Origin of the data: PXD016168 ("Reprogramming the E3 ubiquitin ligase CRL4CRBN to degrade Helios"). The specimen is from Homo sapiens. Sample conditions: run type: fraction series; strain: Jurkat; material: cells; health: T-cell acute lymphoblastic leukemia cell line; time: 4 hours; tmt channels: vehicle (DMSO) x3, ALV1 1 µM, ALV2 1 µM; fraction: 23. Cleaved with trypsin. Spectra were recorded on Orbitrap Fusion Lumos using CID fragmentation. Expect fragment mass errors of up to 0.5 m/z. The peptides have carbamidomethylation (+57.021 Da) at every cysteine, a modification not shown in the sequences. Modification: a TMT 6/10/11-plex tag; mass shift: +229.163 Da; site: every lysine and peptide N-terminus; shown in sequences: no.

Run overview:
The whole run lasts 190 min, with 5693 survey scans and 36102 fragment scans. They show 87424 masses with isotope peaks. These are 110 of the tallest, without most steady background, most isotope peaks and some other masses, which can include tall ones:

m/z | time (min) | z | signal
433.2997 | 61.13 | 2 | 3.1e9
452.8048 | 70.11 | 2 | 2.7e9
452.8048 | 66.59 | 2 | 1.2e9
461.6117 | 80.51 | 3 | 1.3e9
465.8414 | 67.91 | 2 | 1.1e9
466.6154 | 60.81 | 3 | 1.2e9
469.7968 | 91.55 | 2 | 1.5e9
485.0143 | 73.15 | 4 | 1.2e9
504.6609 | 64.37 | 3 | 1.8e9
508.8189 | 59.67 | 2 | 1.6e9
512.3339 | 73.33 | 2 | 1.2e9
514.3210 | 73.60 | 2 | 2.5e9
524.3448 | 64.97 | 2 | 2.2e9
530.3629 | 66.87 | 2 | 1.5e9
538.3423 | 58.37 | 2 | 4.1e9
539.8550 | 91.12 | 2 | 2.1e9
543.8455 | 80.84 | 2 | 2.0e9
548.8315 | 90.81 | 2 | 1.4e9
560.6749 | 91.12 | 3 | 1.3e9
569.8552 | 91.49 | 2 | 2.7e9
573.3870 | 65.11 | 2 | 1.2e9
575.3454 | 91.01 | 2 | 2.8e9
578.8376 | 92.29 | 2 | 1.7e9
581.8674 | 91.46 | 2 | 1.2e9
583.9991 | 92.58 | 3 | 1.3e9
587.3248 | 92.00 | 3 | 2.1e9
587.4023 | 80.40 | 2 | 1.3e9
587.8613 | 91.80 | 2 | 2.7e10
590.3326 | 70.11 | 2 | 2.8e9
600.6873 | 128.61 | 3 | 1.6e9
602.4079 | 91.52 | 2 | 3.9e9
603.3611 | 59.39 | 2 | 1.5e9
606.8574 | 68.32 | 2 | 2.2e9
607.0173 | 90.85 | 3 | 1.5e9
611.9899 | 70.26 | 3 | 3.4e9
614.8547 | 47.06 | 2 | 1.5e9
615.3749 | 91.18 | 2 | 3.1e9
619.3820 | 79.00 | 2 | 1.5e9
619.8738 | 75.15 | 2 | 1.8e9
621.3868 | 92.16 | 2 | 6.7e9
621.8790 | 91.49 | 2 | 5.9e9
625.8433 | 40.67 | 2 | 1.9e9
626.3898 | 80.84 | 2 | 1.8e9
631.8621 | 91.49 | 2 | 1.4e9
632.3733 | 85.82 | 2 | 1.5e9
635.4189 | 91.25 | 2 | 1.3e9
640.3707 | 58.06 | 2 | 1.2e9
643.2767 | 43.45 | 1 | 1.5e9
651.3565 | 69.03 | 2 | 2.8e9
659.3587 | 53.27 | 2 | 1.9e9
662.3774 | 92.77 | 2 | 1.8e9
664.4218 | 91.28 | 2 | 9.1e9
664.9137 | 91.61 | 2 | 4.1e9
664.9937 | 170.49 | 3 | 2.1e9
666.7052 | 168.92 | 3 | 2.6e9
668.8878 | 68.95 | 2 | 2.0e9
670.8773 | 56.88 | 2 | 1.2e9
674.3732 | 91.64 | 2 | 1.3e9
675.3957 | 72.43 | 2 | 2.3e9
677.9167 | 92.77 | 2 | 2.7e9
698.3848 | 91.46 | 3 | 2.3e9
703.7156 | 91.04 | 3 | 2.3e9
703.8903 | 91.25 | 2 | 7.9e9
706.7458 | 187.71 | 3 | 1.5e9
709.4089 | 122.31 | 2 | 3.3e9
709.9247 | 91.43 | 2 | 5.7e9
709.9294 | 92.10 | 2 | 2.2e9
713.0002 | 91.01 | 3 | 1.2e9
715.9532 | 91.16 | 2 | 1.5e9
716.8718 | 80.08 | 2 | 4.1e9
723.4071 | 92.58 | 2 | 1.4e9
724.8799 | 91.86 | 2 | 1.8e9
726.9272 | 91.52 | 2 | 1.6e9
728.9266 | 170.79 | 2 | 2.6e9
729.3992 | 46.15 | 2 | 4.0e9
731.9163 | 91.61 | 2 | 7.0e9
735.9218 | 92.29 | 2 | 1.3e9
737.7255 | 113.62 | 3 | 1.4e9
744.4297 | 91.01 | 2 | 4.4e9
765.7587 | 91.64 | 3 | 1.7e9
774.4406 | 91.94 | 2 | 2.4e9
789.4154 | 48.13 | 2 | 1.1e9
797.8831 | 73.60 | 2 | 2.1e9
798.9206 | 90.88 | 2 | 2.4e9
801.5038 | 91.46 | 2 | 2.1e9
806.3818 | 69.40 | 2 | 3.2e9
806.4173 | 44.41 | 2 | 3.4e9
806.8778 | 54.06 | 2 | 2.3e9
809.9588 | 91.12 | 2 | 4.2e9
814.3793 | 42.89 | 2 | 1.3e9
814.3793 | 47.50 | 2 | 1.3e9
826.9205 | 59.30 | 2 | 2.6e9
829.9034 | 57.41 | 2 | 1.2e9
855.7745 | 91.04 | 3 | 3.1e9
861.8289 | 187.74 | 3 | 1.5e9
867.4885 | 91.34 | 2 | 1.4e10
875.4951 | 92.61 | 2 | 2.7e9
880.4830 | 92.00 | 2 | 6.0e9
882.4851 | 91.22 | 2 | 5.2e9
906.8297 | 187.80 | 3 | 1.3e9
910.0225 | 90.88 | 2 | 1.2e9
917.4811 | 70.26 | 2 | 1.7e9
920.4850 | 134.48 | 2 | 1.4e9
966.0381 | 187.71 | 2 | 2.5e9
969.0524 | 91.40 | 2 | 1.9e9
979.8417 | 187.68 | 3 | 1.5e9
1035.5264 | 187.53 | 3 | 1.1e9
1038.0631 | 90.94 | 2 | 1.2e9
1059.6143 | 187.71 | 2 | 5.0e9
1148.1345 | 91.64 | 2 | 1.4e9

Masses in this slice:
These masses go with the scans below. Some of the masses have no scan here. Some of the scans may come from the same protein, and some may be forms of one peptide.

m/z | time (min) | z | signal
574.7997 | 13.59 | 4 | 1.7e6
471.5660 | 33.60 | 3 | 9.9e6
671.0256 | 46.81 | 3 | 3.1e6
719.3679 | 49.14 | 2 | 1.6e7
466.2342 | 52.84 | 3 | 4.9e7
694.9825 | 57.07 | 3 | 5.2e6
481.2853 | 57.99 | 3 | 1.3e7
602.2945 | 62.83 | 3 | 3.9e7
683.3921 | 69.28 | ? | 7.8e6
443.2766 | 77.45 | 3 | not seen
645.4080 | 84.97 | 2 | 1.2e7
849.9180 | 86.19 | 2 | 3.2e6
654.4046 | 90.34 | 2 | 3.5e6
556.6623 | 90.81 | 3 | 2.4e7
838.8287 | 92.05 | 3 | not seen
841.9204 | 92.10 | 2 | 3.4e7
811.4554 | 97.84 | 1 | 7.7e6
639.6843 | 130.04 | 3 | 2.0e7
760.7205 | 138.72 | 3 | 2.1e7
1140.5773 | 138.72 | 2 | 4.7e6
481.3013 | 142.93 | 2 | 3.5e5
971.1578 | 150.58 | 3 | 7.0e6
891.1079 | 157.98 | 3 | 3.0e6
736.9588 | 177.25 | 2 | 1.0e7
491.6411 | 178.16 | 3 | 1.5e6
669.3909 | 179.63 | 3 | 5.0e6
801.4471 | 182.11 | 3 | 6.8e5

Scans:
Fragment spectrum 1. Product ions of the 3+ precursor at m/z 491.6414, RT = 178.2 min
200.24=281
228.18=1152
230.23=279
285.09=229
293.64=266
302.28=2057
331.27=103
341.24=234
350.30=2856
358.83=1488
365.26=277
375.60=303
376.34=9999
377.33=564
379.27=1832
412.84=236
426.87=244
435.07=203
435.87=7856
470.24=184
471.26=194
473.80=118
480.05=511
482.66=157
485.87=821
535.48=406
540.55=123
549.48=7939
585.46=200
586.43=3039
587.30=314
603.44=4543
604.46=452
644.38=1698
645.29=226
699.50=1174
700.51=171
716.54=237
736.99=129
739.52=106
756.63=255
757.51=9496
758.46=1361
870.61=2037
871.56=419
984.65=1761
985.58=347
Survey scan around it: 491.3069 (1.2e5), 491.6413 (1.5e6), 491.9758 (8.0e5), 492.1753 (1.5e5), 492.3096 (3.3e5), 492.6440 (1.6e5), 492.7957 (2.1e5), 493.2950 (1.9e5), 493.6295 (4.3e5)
Candidate peptides:
1) ALDDILNLK (99%)
Peak identities: 302.28 y3++, 358.83 y4++, 376.34 y1, 377.33 y1 13C, 379.27 b5++, 426.87 b6-H2O++, 435.87 b6++, 485.87 parent-H2O+++, 549.48 b8++, 585.46 y3-H2O, 586.43 y3-NH3 or y8++, 603.44 y3, 604.46 y3 13C, 644.38 b4, 645.29 b4 13C, 699.50 y4-NH3, 700.51 y4-NH3 13C, 716.54 y4, 757.51 b5, 758.46 b5 13C, 870.61 b6, 871.56 b6 13C, 984.65 b7, 985.58 b7 13C

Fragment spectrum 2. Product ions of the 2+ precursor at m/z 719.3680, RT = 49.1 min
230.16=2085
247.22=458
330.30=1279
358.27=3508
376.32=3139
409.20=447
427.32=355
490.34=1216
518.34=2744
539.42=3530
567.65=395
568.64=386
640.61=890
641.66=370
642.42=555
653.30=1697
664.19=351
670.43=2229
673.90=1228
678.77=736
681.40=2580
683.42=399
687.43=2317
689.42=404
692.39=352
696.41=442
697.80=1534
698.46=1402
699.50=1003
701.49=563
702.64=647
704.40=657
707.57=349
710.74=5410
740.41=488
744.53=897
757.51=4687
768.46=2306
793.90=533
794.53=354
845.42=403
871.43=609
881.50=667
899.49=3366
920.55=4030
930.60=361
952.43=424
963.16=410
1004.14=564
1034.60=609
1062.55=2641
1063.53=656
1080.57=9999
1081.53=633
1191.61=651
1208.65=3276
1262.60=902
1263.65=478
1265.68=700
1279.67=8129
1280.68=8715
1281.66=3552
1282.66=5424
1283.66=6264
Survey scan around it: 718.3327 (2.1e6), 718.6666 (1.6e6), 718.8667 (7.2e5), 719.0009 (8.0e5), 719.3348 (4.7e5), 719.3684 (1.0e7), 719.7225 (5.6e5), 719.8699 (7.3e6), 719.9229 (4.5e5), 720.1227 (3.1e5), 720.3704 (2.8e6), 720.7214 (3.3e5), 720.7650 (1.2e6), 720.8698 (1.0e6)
Candidate peptides:
1) QCYSMYK (99%)
Peak identities: 330.30 a1, 358.27 b1, 376.32 y1, 490.34 a2, 518.34 b2, 539.42 y2, 653.30 a3, 670.43 y3, 681.40 b3, 710.74 parent-H2O++, 757.51 y4, 768.46 b4, 871.43 a5, 881.50 b5-H2O, 899.49 b5, 920.55 y5, 1034.60 a6, 1062.55 b6, 1080.57 y6, 1081.53 y6 13C

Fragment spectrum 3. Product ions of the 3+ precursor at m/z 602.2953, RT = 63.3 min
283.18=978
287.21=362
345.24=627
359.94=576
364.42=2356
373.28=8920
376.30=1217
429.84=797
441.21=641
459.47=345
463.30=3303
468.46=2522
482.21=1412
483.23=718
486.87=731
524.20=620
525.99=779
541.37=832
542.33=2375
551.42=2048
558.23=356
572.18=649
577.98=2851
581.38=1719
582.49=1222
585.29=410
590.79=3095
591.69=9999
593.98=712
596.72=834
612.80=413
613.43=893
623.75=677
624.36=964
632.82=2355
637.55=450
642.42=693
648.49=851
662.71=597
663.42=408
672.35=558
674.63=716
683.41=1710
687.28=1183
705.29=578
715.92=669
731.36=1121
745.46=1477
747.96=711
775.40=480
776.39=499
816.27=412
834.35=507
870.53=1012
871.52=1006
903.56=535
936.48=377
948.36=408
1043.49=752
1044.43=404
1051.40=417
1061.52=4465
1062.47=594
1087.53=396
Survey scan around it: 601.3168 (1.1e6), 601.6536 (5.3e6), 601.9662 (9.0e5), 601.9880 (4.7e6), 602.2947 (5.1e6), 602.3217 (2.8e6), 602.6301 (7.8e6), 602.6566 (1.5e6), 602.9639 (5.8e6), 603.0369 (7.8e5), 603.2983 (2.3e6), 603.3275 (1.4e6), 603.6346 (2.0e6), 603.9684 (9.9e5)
Candidate peptides:
1) DPVTIDCGHVFCR (99%)
Peak identities: 345.24 b1, 468.46 y7++, 482.21 y3, 525.99 y8++, 541.37 b3, 581.38 y4, 596.72 parent-H2O+++, 612.80 b9++, 624.36 b4-H2O or y10-NH3++, 632.82 y10++, 642.42 b4, 775.40 y6, 870.53 b6, 1087.53 b8

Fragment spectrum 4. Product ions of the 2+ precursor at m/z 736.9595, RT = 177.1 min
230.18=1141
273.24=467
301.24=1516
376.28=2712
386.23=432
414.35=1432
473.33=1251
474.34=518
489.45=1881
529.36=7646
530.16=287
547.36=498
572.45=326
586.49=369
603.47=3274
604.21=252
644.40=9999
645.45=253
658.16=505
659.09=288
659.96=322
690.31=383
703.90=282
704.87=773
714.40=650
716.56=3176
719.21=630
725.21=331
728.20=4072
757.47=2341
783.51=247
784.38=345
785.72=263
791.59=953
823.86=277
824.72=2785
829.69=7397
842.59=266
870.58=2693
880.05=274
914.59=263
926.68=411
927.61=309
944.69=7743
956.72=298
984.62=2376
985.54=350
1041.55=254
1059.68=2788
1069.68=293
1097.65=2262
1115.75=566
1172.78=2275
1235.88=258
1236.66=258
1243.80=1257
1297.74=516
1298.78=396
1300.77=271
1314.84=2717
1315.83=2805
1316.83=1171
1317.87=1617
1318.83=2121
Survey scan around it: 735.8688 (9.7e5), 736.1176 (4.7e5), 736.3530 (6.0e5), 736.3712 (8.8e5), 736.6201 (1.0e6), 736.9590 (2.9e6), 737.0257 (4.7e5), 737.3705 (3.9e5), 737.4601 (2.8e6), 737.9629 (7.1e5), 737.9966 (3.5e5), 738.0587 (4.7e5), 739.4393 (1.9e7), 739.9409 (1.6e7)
The same neutral mass as scan 1, at another charge. Shared peaks include that scan's b4, b5, b6, b7, y1, y3 and y4.
Candidate peptides:
1) ALDDILNLK (99%)
Peak identities: 273.24 a1, 301.24 b1, 376.28 y1, 414.35 b2, 489.45 y2, 529.36 b3, 586.49 y3-NH3, 603.47 y3, 644.40 b4, 645.45 b4 13C, 716.56 y4, 728.20 parent-H2O++, 757.47 b5, 829.69 y5, 842.59 a6, 870.58 b6, 926.68 y6-H2O, 944.69 y6, 984.62 b7, 985.54 b7 13C, 1059.68 y7, 1069.68 a8, 1097.65 b8, 1172.78 y8

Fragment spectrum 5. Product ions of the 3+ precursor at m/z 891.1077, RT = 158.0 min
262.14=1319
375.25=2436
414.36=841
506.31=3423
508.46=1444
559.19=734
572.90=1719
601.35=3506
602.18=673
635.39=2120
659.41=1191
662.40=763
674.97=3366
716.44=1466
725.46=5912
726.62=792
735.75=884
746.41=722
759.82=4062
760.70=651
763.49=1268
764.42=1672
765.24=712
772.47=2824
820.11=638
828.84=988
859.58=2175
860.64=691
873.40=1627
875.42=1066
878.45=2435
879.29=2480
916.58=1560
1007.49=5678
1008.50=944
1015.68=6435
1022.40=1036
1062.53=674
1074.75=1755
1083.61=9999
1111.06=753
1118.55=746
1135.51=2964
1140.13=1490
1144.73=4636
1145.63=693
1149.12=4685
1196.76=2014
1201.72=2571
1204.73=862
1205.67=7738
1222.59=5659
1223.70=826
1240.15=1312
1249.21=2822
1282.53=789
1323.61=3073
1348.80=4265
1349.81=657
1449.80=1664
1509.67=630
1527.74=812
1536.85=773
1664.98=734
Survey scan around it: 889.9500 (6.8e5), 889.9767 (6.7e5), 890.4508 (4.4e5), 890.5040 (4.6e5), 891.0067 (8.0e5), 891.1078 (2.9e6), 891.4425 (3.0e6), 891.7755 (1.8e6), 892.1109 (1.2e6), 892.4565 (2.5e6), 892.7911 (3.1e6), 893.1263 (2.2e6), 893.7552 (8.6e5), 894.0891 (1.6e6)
Candidate peptides:
1) ALSGTLSGVEGFTSQEDQEMLSR (99%)
Peak identities: 262.14 y2, 375.25 y3, 414.36 b2, 506.31 y4, 508.46 b9++, 572.90 b10++, 601.35 b11++, 635.39 y5, 659.41 b5, 662.40 y11++, 674.97 b12++, 716.44 b13-H2O++, 725.46 b13++, 735.75 y12++, 746.41 y6-NH3, 759.82 b14-H2O++, 763.49 y6, 764.42 y13++, 772.47 b6, 820.11 y14-H2O++, 828.84 y14++, 859.58 b7, 860.64 b7 13C, 878.45 y7, 916.58 b8, 1007.49 y8, 1008.50 y8 13C, 1015.68 b9, 1074.75 b19-H2O++, 1083.61 b19++, 1118.55 y9-NH3, 1135.51 y9, 1140.13 b20-H2O++, 1144.73 b10, 1145.63 b10 13C, 1149.12 b20++, 1196.76 b21-H2O++, 1201.72 b11, 1205.67 b21++, 1222.59 y10, 1223.70 y10 13C, 1240.15 b22-H2O++, 1249.21 b22++, 1323.61 y11, 1348.80 b12, 1349.81 b12 13C, 1449.80 b13, 1509.67 y13-H2O, 1527.74 y13, 1536.85 b14, 1664.98 b15

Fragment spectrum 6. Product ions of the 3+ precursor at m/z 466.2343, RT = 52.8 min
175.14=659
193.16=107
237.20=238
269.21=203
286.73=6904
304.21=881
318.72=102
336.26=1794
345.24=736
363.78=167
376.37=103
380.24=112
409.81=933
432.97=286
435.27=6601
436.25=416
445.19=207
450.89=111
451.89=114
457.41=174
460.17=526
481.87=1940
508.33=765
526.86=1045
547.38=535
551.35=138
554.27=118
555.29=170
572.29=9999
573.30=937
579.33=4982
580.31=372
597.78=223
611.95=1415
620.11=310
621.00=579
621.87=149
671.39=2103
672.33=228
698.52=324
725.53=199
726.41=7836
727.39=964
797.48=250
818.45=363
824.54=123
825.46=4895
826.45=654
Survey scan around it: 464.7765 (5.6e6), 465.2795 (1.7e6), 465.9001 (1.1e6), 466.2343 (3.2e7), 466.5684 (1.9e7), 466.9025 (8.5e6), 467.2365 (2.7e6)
Candidate peptides:
1) DYAFVHMER (99%)
Peak identities: 175.14 y1, 286.73 y4++, 304.21 y2, 336.26 y5++, 345.24 b1, 409.81 y6++, 435.27 y3, 445.19 y7++, 481.87 b6++, 508.33 b2, 526.86 y8++, 547.38 b7++, 572.29 y4, 573.30 y4 13C, 579.33 b3, 580.31 b3 13C, 611.95 b8++, 671.39 y5, 672.33 y5 13C, 726.41 b4, 727.39 b4 13C, 818.45 y6, 825.46 b5, 826.45 b5 13C

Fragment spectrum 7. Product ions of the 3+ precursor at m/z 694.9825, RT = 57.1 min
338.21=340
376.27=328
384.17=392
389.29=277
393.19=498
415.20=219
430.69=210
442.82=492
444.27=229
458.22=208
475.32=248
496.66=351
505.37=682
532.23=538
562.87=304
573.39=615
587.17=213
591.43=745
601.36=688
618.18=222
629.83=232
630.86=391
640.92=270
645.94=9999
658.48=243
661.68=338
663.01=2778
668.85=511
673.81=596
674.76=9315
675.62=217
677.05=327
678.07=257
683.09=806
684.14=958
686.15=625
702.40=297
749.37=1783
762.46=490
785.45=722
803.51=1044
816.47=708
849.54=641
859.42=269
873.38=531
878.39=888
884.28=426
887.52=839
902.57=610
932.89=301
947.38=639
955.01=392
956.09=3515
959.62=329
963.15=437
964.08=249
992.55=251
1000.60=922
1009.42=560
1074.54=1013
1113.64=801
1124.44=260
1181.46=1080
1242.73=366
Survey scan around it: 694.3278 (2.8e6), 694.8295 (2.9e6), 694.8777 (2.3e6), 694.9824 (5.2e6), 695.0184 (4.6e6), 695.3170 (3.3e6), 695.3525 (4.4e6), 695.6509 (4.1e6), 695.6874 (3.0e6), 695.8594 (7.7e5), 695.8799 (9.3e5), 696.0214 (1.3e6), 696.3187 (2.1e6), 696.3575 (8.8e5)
Candidate peptides:
1) QGWTTVGDMEGCGHYR (99%)
Peak identities: 338.21 y2, 415.20 b2, 458.22 y3-NH3, 475.32 y3, 505.37 y8++, 532.23 y4, 562.87 y9++, 573.39 a3, 591.43 y10++, 601.36 b3, 640.92 y11++, 702.40 b4, 749.37 y6, 785.45 b5-H2O, 803.51 b5, 873.38 b14++, 878.39 y7, 902.57 b6, 955.01 b15++, 959.62 b7, 1009.42 y8, 1074.54 b8, 1124.44 y9, 1181.46 y10

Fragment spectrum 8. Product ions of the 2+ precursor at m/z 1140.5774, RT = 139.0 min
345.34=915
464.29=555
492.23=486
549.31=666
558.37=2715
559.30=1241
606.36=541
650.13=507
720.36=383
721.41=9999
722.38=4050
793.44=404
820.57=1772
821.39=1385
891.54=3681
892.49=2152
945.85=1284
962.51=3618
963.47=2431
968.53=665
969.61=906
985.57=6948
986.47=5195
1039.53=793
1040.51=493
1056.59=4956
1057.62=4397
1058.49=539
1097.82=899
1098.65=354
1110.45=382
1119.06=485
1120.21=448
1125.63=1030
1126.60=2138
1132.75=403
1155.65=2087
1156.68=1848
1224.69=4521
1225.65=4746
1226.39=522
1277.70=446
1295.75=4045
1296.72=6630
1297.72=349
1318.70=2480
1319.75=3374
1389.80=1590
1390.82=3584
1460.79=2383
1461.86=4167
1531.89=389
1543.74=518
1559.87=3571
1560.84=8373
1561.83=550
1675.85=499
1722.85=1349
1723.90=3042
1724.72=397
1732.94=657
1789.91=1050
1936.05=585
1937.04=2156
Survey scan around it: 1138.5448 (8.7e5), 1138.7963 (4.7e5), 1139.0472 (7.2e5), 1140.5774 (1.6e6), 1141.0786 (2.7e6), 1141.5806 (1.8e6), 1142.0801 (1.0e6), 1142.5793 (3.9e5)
Candidate peptides:
1) DFGGDVAAYVAPTNDLNGVR (99%)
Peak identities: 345.34 b1, 464.29 a2, 492.23 b2, 549.31 b3, 558.37 y5, 559.30 y5 13C, 606.36 b4, 721.41 b5, 722.38 b5 13C, 820.57 b6, 891.54 b7, 892.49 b7 13C, 962.51 b8, 963.47 b8 13C, 985.57 y9, 986.47 y9 13C, 1039.53 y10-NH3, 1040.51 y10-NH3 13C, 1056.59 y10, 1125.63 b9, 1155.65 y11, 1156.68 y11 13C, 1224.69 b10, 1277.70 b11-H2O, 1295.75 b11, 1318.70 y12, 1389.80 y13, 1460.79 y14, 1559.87 y15, 1722.85 b15, 1936.05 y19

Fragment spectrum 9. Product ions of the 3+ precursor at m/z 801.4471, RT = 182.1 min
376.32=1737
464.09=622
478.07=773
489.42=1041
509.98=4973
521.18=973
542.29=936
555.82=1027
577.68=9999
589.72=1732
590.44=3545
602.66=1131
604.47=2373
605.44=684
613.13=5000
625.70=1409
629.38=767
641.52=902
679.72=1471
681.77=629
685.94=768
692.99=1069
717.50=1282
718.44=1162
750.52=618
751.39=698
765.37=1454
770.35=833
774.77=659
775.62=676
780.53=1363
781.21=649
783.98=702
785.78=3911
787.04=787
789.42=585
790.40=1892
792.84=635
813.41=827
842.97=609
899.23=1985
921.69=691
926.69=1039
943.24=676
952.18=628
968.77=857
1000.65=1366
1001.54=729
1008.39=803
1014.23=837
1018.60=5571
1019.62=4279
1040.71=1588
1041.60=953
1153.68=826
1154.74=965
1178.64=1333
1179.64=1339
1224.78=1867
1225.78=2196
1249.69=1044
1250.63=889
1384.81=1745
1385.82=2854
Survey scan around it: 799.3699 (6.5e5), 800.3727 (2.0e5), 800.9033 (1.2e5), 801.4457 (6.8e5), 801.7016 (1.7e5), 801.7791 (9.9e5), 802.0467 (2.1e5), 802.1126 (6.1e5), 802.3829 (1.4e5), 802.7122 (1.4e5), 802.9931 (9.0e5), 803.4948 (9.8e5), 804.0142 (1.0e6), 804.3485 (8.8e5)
Candidate peptides:
1) QAIVGDINIACPGM[Oxidation]LDLK (99%)
Peak identities: 376.32 y1, 489.42 y2, 509.98 y7++, 542.29 b3, 577.68 b9++, 604.47 y3, 605.44 y3 13C, 613.13 b10++, 625.70 y9++, 641.52 b4, 681.77 y10++, 692.99 b11++, 717.50 y4, 770.35 b13++, 813.41 b6, 921.69 y6, 926.69 b7, 1000.65 y7-H2O, 1001.54 y7-H2O 13C, 1014.23 b17++ or y17-H2O++, 1018.60 y7, 1019.62 y7 13C, 1040.71 b8, 1041.60 b8 13C, 1153.68 b9, 1178.64 y8, 1224.78 b10, 1249.69 y9, 1250.63 y9 13C, 1384.81 b11

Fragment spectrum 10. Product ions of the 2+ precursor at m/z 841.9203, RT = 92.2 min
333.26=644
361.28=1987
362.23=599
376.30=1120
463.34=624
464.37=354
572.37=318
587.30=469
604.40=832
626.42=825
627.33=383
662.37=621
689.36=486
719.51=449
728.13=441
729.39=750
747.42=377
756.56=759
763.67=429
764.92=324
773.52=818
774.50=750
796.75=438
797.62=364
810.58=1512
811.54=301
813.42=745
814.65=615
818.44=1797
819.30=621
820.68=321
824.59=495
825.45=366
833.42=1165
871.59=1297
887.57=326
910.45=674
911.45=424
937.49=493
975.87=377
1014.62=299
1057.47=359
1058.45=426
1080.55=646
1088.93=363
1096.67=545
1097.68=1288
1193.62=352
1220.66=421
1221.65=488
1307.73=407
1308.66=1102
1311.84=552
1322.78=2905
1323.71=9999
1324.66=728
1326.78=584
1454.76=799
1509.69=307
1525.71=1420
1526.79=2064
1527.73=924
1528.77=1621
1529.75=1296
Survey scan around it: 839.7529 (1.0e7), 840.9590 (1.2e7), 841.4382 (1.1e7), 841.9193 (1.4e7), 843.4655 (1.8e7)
Candidate peptides:
1) MPECYFYSK (99%)
Peak identities: 333.26 a1, 361.28 b1, 362.23 b1 13C, 376.30 y1, 463.34 y2, 587.30 b3, 604.40 y7-H2O++, 626.42 y3, 627.33 y3 13C, 729.39 b4-H2O, 747.42 b4, 756.56 y4-NH3, 773.52 y4, 910.45 b5, 911.45 b5 13C, 1057.47 b6, 1096.67 y6, 1220.66 b7, 1307.73 b8, 1322.78 y8

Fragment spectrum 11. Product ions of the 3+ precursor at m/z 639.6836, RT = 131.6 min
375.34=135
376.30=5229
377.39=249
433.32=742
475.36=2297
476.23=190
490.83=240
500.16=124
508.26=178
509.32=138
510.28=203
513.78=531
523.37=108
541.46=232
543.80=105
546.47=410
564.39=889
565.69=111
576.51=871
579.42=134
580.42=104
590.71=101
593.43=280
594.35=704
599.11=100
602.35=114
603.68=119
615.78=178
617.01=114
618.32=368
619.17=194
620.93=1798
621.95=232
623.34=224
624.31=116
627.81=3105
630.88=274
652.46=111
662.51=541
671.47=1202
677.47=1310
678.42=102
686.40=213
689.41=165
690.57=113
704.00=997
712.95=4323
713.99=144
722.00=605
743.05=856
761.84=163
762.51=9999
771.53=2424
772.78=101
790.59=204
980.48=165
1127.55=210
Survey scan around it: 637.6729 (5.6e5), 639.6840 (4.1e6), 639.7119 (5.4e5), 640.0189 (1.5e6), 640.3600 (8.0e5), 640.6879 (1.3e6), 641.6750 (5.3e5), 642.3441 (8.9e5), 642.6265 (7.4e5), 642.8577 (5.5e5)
Candidate peptides:
1) DTN[Deamidated]GSQFFITTVK (75%)
2) DTNGSQ[Deamidated]FFITTVK (25%)
The peaks do not settle the modification site.
Peak identities (best match): 376.30 y1, 377.39 y1 13C, 475.36 y2, 476.23 y2 13C, 490.83 b7++, 564.39 b8++, 576.51 y3, 618.32 b4, 619.17 b4 13C, 620.93 b9++, 662.51 b10-H2O++, 671.47 b10++, 677.47 y4, 678.42 y4 13C, 712.95 b11-H2O++, 722.00 b11++, 762.51 b12-H2O++, 771.53 b12++, 790.59 y5, 980.48 b7, 1127.55 b8

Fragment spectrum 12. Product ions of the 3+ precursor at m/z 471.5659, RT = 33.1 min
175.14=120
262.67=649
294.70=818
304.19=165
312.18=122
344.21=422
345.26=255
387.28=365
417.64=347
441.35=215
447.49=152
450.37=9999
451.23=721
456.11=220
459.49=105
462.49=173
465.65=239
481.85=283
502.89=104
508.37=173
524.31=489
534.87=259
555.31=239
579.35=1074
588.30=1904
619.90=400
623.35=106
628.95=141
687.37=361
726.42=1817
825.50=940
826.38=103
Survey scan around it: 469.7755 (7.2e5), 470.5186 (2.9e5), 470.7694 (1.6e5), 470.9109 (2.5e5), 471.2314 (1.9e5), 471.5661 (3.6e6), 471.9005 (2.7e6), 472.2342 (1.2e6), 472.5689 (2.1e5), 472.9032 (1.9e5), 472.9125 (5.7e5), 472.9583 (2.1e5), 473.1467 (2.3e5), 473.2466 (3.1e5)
Compared with scan 6, this peptide measures about 15.99 Da heavier. The peaks in common include scan 6's b1, b3, b4, b5, b6++, y1 and y2. Moved by the same mass, divided by the ion's charge: scan 6's b7++ to 555.31, b8++ to 619.90, y4 to 588.30, y4++ to 294.70, y5 to 687.37.
Candidate peptides:
1) DYAFVHM[Oxidation]ER (99%)
Peak identities: 175.14 y1, 294.70 y4++, 304.19 y2, 344.21 y5++, 345.26 b1, 417.64 y6++, 465.65 parent-H2O+++, 481.85 b6++, 534.87 y8++, 555.31 b7++, 579.35 b3, 588.30 y4, 619.90 b8++, 687.37 y5, 726.42 b4, 825.50 b5, 826.38 b5 13C

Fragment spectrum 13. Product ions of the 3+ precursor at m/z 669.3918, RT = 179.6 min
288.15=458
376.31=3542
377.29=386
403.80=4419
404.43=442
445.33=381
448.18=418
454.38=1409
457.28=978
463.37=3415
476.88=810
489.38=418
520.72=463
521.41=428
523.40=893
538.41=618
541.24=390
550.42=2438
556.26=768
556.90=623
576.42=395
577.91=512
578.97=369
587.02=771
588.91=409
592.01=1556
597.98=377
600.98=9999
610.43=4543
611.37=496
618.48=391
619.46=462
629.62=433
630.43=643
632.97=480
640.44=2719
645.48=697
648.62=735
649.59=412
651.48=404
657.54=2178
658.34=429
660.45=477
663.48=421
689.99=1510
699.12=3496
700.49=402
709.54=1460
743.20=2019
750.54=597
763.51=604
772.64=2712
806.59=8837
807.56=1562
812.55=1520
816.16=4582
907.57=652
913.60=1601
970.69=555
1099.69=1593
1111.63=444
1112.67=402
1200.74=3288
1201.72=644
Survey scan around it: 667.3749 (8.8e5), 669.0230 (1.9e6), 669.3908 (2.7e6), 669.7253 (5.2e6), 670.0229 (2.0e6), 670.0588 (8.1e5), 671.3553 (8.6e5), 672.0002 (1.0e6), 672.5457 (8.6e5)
Candidate peptides:
1) VLEQLTGQ[Deamidated]TPVFSK (98%)
Peak identities: 376.31 y1, 377.29 y1 13C, 403.80 y5++, 445.33 y2-H2O, 454.38 y6++, 457.28 b6++, 463.37 y2, 476.88 b7-H2O++, 550.42 b8++, 592.01 b9-H2O++, 597.98 y9++, 600.98 b9++, 610.43 y3, 611.37 y3 13C, 640.44 b10-H2O++, 689.99 b11-H2O++, 699.12 b11++, 709.54 y4, 763.51 b12-H2O++, 772.64 b12++, 806.59 y5, 807.56 y5 13C, 812.55 b5, 816.16 b13++, 907.57 y6, 913.60 b6, 970.69 b7, 1099.69 b8, 1200.74 b9, 1201.72 b9 13C

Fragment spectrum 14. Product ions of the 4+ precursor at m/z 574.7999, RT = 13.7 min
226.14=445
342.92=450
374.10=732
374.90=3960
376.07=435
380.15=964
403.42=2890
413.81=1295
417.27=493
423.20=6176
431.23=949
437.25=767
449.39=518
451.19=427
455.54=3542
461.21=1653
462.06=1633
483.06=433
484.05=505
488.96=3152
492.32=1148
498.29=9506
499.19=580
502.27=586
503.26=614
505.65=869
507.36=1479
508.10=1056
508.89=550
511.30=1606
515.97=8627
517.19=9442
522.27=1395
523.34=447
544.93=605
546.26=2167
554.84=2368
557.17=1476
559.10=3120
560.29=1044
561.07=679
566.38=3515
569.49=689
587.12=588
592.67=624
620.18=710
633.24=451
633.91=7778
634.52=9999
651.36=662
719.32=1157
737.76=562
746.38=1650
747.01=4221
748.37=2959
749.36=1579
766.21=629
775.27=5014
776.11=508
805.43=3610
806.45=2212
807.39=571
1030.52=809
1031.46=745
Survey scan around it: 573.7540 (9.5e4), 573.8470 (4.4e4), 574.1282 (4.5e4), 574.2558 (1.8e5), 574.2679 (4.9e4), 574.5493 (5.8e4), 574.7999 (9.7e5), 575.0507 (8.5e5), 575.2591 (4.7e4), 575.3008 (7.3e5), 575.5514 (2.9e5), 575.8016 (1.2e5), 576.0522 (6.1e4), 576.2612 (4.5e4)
Candidate peptides:
1) KPTHSQEPQGPEAM[Oxidation]ER (99%)
Peak identities: 226.14 y3++, 342.92 b2++, 374.90 y6++, 403.42 y7++, 451.19 y3, 455.54 b8+++, 498.29 b9+++, 505.65 b5++, 515.97 y9++, 517.19 b10+++, 522.27 y4, 523.34 y4 13C, 569.49 b6++, 633.24 y5-H2O, 633.91 b7++, 651.36 y5, 746.38 b9++, 748.37 y6, 749.36 y6 13C, 775.27 b10++, 805.43 y7, 806.45 y7 13C, 1030.52 y9

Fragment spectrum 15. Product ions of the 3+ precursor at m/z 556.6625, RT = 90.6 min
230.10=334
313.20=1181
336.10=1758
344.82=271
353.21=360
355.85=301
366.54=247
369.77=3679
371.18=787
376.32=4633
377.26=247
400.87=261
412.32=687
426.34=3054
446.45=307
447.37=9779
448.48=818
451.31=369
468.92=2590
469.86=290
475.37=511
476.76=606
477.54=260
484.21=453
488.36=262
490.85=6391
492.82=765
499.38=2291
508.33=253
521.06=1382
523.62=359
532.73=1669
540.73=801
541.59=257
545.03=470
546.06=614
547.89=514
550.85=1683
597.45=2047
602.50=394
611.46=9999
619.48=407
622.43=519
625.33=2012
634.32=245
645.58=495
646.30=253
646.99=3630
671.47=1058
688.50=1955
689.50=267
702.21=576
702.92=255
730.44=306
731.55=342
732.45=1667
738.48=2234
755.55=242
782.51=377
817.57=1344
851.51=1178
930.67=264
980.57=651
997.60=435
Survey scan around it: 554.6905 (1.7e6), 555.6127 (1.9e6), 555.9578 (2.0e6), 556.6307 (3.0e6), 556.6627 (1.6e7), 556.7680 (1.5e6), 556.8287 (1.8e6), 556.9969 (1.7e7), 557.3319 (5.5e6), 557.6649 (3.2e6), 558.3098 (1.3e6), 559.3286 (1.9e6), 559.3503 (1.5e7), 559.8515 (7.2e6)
Candidate peptides:
1) EEHLLEQLAK (99%)
Peak identities: 313.20 b3++, 344.82 y4++, 369.77 b4++, 376.32 y1, 377.26 y1 13C, 426.34 b5++, 447.37 y2, 448.48 y2 13C, 488.36 b2, 490.85 b6++, 550.85 parent-H2O+++, 597.45 a3, 611.46 b8++, 625.33 b3, 646.99 b9++, 671.47 y4-NH3, 688.50 y4, 689.50 y4 13C, 738.48 b4, 817.57 y5, 851.51 b5, 930.67 y6, 980.57 b6

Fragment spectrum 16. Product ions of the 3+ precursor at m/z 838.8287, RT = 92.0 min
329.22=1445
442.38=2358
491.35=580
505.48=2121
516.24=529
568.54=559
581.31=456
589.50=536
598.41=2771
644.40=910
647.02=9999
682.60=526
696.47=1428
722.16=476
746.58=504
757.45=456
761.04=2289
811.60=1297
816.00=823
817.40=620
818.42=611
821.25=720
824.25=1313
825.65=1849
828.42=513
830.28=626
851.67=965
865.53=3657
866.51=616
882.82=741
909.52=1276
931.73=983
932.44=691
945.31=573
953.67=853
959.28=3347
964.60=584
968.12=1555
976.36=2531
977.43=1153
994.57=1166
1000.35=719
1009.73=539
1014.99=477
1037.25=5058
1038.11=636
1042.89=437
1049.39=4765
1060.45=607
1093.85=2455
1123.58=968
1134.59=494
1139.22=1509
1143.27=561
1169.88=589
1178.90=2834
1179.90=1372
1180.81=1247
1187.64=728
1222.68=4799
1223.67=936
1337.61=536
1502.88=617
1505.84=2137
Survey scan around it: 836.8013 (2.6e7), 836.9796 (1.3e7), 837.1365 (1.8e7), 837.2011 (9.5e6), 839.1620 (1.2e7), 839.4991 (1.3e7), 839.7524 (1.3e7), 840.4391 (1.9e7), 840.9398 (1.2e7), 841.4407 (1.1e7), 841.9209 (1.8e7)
Candidate peptides:
1) VLPIKPADVEEPAVPQTPR (99%)
Peak identities: 329.22 b1, 442.38 b2, 505.48 b5++, 581.31 y5-NH3, 589.50 b7++, 598.41 y5, 647.02 b8++, 696.47 b9++, 761.04 b10++, 825.65 b11++, 865.53 y8, 866.51 y8 13C, 909.52 b13++, 959.28 b14++, 994.57 y9, 1009.73 b5, 1037.25 y17++, 1093.85 y18++, 1123.58 y10, 1222.68 y11, 1223.67 y11 13C, 1337.61 y12, 1502.88 b10-H2O, 1505.84 y14

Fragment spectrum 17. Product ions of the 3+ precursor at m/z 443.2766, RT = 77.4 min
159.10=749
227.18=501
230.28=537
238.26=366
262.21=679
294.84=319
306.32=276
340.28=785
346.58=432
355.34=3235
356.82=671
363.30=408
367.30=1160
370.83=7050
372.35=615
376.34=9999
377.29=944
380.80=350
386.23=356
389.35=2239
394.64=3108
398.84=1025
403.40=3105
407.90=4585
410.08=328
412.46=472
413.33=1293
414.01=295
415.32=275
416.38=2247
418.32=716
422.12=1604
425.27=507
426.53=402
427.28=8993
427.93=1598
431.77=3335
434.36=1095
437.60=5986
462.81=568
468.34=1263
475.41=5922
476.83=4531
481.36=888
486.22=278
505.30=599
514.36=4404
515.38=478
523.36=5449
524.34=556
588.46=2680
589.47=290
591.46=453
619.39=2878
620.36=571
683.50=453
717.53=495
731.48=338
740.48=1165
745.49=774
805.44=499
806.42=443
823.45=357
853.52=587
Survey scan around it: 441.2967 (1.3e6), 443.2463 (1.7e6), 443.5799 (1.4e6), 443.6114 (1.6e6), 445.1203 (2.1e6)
Candidate peptides:
1) HFPELVK (99%)
Peak identities: 238.26 y2++, 367.30 b1, 370.83 b4++, 376.34 y1, 377.29 y1 13C, 398.84 y5-H2O++, 407.90 y5++, 427.28 b5++, 437.60 parent-H2O+++, 475.41 y2, 476.83 b6++, 481.36 y6++, 514.36 b2, 515.38 b2 13C, 588.46 y3, 589.47 y3 13C, 717.53 y4, 740.48 b4, 853.52 b5

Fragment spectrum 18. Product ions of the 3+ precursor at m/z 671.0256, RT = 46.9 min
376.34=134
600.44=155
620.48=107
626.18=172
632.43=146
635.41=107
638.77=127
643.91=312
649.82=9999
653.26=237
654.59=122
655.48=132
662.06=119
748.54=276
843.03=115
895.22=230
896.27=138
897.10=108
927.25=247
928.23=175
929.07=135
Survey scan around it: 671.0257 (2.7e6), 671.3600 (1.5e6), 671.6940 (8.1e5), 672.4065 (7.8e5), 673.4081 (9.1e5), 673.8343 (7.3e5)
Candidate peptides:
1) TNAAAM[Oxidation]NMGRPFQK (35%)
2) TNAAAMNM[Oxidation]GRPFQK (25%)
The peaks do not settle the modification site.
Peak identities (best match): -

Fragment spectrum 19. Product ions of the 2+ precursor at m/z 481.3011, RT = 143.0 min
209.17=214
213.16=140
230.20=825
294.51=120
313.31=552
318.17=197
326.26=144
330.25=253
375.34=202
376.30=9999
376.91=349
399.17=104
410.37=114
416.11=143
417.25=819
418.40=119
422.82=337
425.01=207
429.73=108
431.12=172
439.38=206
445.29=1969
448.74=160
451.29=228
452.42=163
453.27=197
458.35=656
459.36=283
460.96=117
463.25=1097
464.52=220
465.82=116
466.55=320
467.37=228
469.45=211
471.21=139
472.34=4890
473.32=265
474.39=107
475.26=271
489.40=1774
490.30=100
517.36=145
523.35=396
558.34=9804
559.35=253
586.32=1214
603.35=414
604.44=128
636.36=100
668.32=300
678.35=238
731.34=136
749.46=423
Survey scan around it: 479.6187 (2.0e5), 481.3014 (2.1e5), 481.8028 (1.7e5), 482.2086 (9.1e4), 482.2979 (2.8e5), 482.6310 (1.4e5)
Candidate peptides: unidentified

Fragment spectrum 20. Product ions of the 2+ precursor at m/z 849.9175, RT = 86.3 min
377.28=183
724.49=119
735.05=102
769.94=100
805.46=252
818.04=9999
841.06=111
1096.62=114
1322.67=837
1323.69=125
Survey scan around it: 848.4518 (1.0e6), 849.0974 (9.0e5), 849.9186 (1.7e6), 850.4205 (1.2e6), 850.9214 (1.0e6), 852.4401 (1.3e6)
Candidate peptides:
1) M[Oxidation]PECYFYSK (90%)
Peak identities: 377.28 b1, 1322.67 y8

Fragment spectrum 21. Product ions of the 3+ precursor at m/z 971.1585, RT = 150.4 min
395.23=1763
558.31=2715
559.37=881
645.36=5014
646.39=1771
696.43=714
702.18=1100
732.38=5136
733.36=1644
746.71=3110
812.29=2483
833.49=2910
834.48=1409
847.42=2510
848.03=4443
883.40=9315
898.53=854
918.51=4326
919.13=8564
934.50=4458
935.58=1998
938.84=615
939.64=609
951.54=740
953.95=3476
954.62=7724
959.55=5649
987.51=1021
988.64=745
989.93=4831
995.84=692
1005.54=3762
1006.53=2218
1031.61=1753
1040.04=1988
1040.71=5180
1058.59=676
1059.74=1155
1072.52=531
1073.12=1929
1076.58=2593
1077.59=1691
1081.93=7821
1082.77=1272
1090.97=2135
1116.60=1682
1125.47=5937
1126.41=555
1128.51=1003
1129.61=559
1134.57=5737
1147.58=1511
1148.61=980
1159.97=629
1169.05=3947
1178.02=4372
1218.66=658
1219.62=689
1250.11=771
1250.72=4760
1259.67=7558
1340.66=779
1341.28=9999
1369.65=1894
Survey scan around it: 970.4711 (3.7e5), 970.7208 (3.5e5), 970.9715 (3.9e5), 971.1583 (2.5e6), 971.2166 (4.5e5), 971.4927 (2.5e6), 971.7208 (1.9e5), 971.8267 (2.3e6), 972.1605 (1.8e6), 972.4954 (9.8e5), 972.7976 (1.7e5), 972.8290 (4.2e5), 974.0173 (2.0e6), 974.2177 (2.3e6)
Candidate peptides:
1) HLLPNSGAAATSAAMAAAAATTSSYYGR (99%)
Peak identities: 395.23 y3, 558.31 y4, 559.37 y4 13C, 645.36 y5, 646.39 y5 13C, 732.38 y6, 733.36 y6 13C, 746.71 b14++ or y15++, 812.29 b15++, 833.49 y7, 834.48 y7 13C, 847.42 b16++, 883.40 b17++, 918.51 b18++, 934.50 y8, 935.58 y8 13C, 953.95 b19++, 987.51 y9-H2O, 988.64 y9-H2O 13C, 989.93 b20++, 1005.54 y9, 1006.53 y9 13C, 1040.04 b21++, 1058.59 y10-H2O, 1076.58 y10, 1077.59 y10 13C, 1090.97 b22++, 1134.57 b23++, 1147.58 y11, 1148.61 y11 13C, 1159.97 y25++, 1178.02 b24++, 1218.66 y12, 1250.11 b25-H2O++, 1340.66 b26++, 1369.65 b27++

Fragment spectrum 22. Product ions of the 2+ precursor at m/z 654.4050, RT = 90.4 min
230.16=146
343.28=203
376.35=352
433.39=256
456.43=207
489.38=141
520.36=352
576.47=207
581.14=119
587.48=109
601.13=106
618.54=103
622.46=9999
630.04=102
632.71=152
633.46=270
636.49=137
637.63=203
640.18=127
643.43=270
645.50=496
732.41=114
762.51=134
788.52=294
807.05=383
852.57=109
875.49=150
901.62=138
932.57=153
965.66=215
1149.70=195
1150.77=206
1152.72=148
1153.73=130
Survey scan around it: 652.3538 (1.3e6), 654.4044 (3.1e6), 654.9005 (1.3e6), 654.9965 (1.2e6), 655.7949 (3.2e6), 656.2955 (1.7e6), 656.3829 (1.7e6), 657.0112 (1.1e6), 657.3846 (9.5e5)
Candidate peptides:
1) LLM[Oxidation]ESIK (90%)
Peak identities: 343.28 b1, 376.35 y1, 456.43 b2, 489.38 y2, 576.47 y3, 645.50 parent-H2O++, 932.57 b6, 965.66 y6

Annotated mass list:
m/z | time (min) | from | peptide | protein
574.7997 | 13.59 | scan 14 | KPTHSQEPQGPEAM[Oxidation]ER | POLR1A
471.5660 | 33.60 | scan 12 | DYAFVHM[Oxidation]ER | RBM4B (or a close relative)
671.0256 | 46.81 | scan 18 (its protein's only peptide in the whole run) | TNAAAM[Oxidation]NMGRPFQK (only a guess) | LARP4, if the peptide is right (rests on one peptide)
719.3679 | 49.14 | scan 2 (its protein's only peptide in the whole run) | QCYSMYK | CCZ1 (rests on one peptide)
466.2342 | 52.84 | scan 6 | DYAFVHMER | RBM4B (or a close relative)
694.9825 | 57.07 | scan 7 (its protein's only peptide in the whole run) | QGWTTVGDMEGCGHYR | MINK1 (rests on one peptide)
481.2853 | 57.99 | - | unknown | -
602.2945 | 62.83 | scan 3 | DPVTIDCGHVFCR | TRIM26
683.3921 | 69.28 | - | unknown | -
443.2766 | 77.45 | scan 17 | HFPELVK | NOP56
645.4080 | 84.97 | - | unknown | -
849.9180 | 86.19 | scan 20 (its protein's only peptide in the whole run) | M[Oxidation]PECYFYSK | CPSF4L (or a close relative) (rests on one peptide)
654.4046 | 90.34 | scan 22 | LLM[Oxidation]ESIK | POLR1A
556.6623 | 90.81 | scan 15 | EEHLLEQLAK | TRIM26
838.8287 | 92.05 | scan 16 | VLPIKPADVEEPAVPQTPR | RBM33
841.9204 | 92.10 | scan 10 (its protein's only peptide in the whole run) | MPECYFYSK | CPSF4L (or a close relative) (rests on one peptide)
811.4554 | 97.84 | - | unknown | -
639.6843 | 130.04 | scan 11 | DTN[Deamidated]GSQFFITTVK (site uncertain) | PPIB
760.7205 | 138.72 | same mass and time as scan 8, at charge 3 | DFGGDVAAYVAPTNDLNGVR | CLUH
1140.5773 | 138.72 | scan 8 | DFGGDVAAYVAPTNDLNGVR | CLUH
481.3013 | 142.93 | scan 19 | unknown | -
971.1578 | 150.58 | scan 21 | HLLPNSGAAATSAAMAAAAATTSSYYGR | RBM4B
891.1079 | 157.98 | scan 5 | ALSGTLSGVEGFTSQEDQEMLSR | MCM5
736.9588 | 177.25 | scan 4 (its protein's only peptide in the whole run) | ALDDILNLK | IKBKB (rests on one peptide)
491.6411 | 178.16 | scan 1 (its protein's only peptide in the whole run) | ALDDILNLK | IKBKB (rests on one peptide)
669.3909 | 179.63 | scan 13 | VLEQLTGQ[Deamidated]TPVFSK | RPL11
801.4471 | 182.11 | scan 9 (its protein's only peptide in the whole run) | QAIVGDINIACPGM[Oxidation]LDLK | ACBD7 (rests on one peptide)

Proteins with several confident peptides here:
- Scans 3 and 15: 2 peptides of Tripartite motif-containing protein 26 (TRIM26, Q12899). These scans cover residues 25-37 and 203-212 of its 539 residues.
- Scans 6, 12 and 21: 2 peptides of RNA-binding protein 4B (RBM4B, Q9BQ04). These scans cover residues 112-120 and 274-301 of its 359 residues. 1 of the peptides could also come from a close relative.
- Scans 14 and 22: 2 peptides of DNA-directed RNA polymerase I subunit RPA1 (POLR1A, O95602). These scans cover residues 1349-1355 and 1485-1500 of its 1720 residues.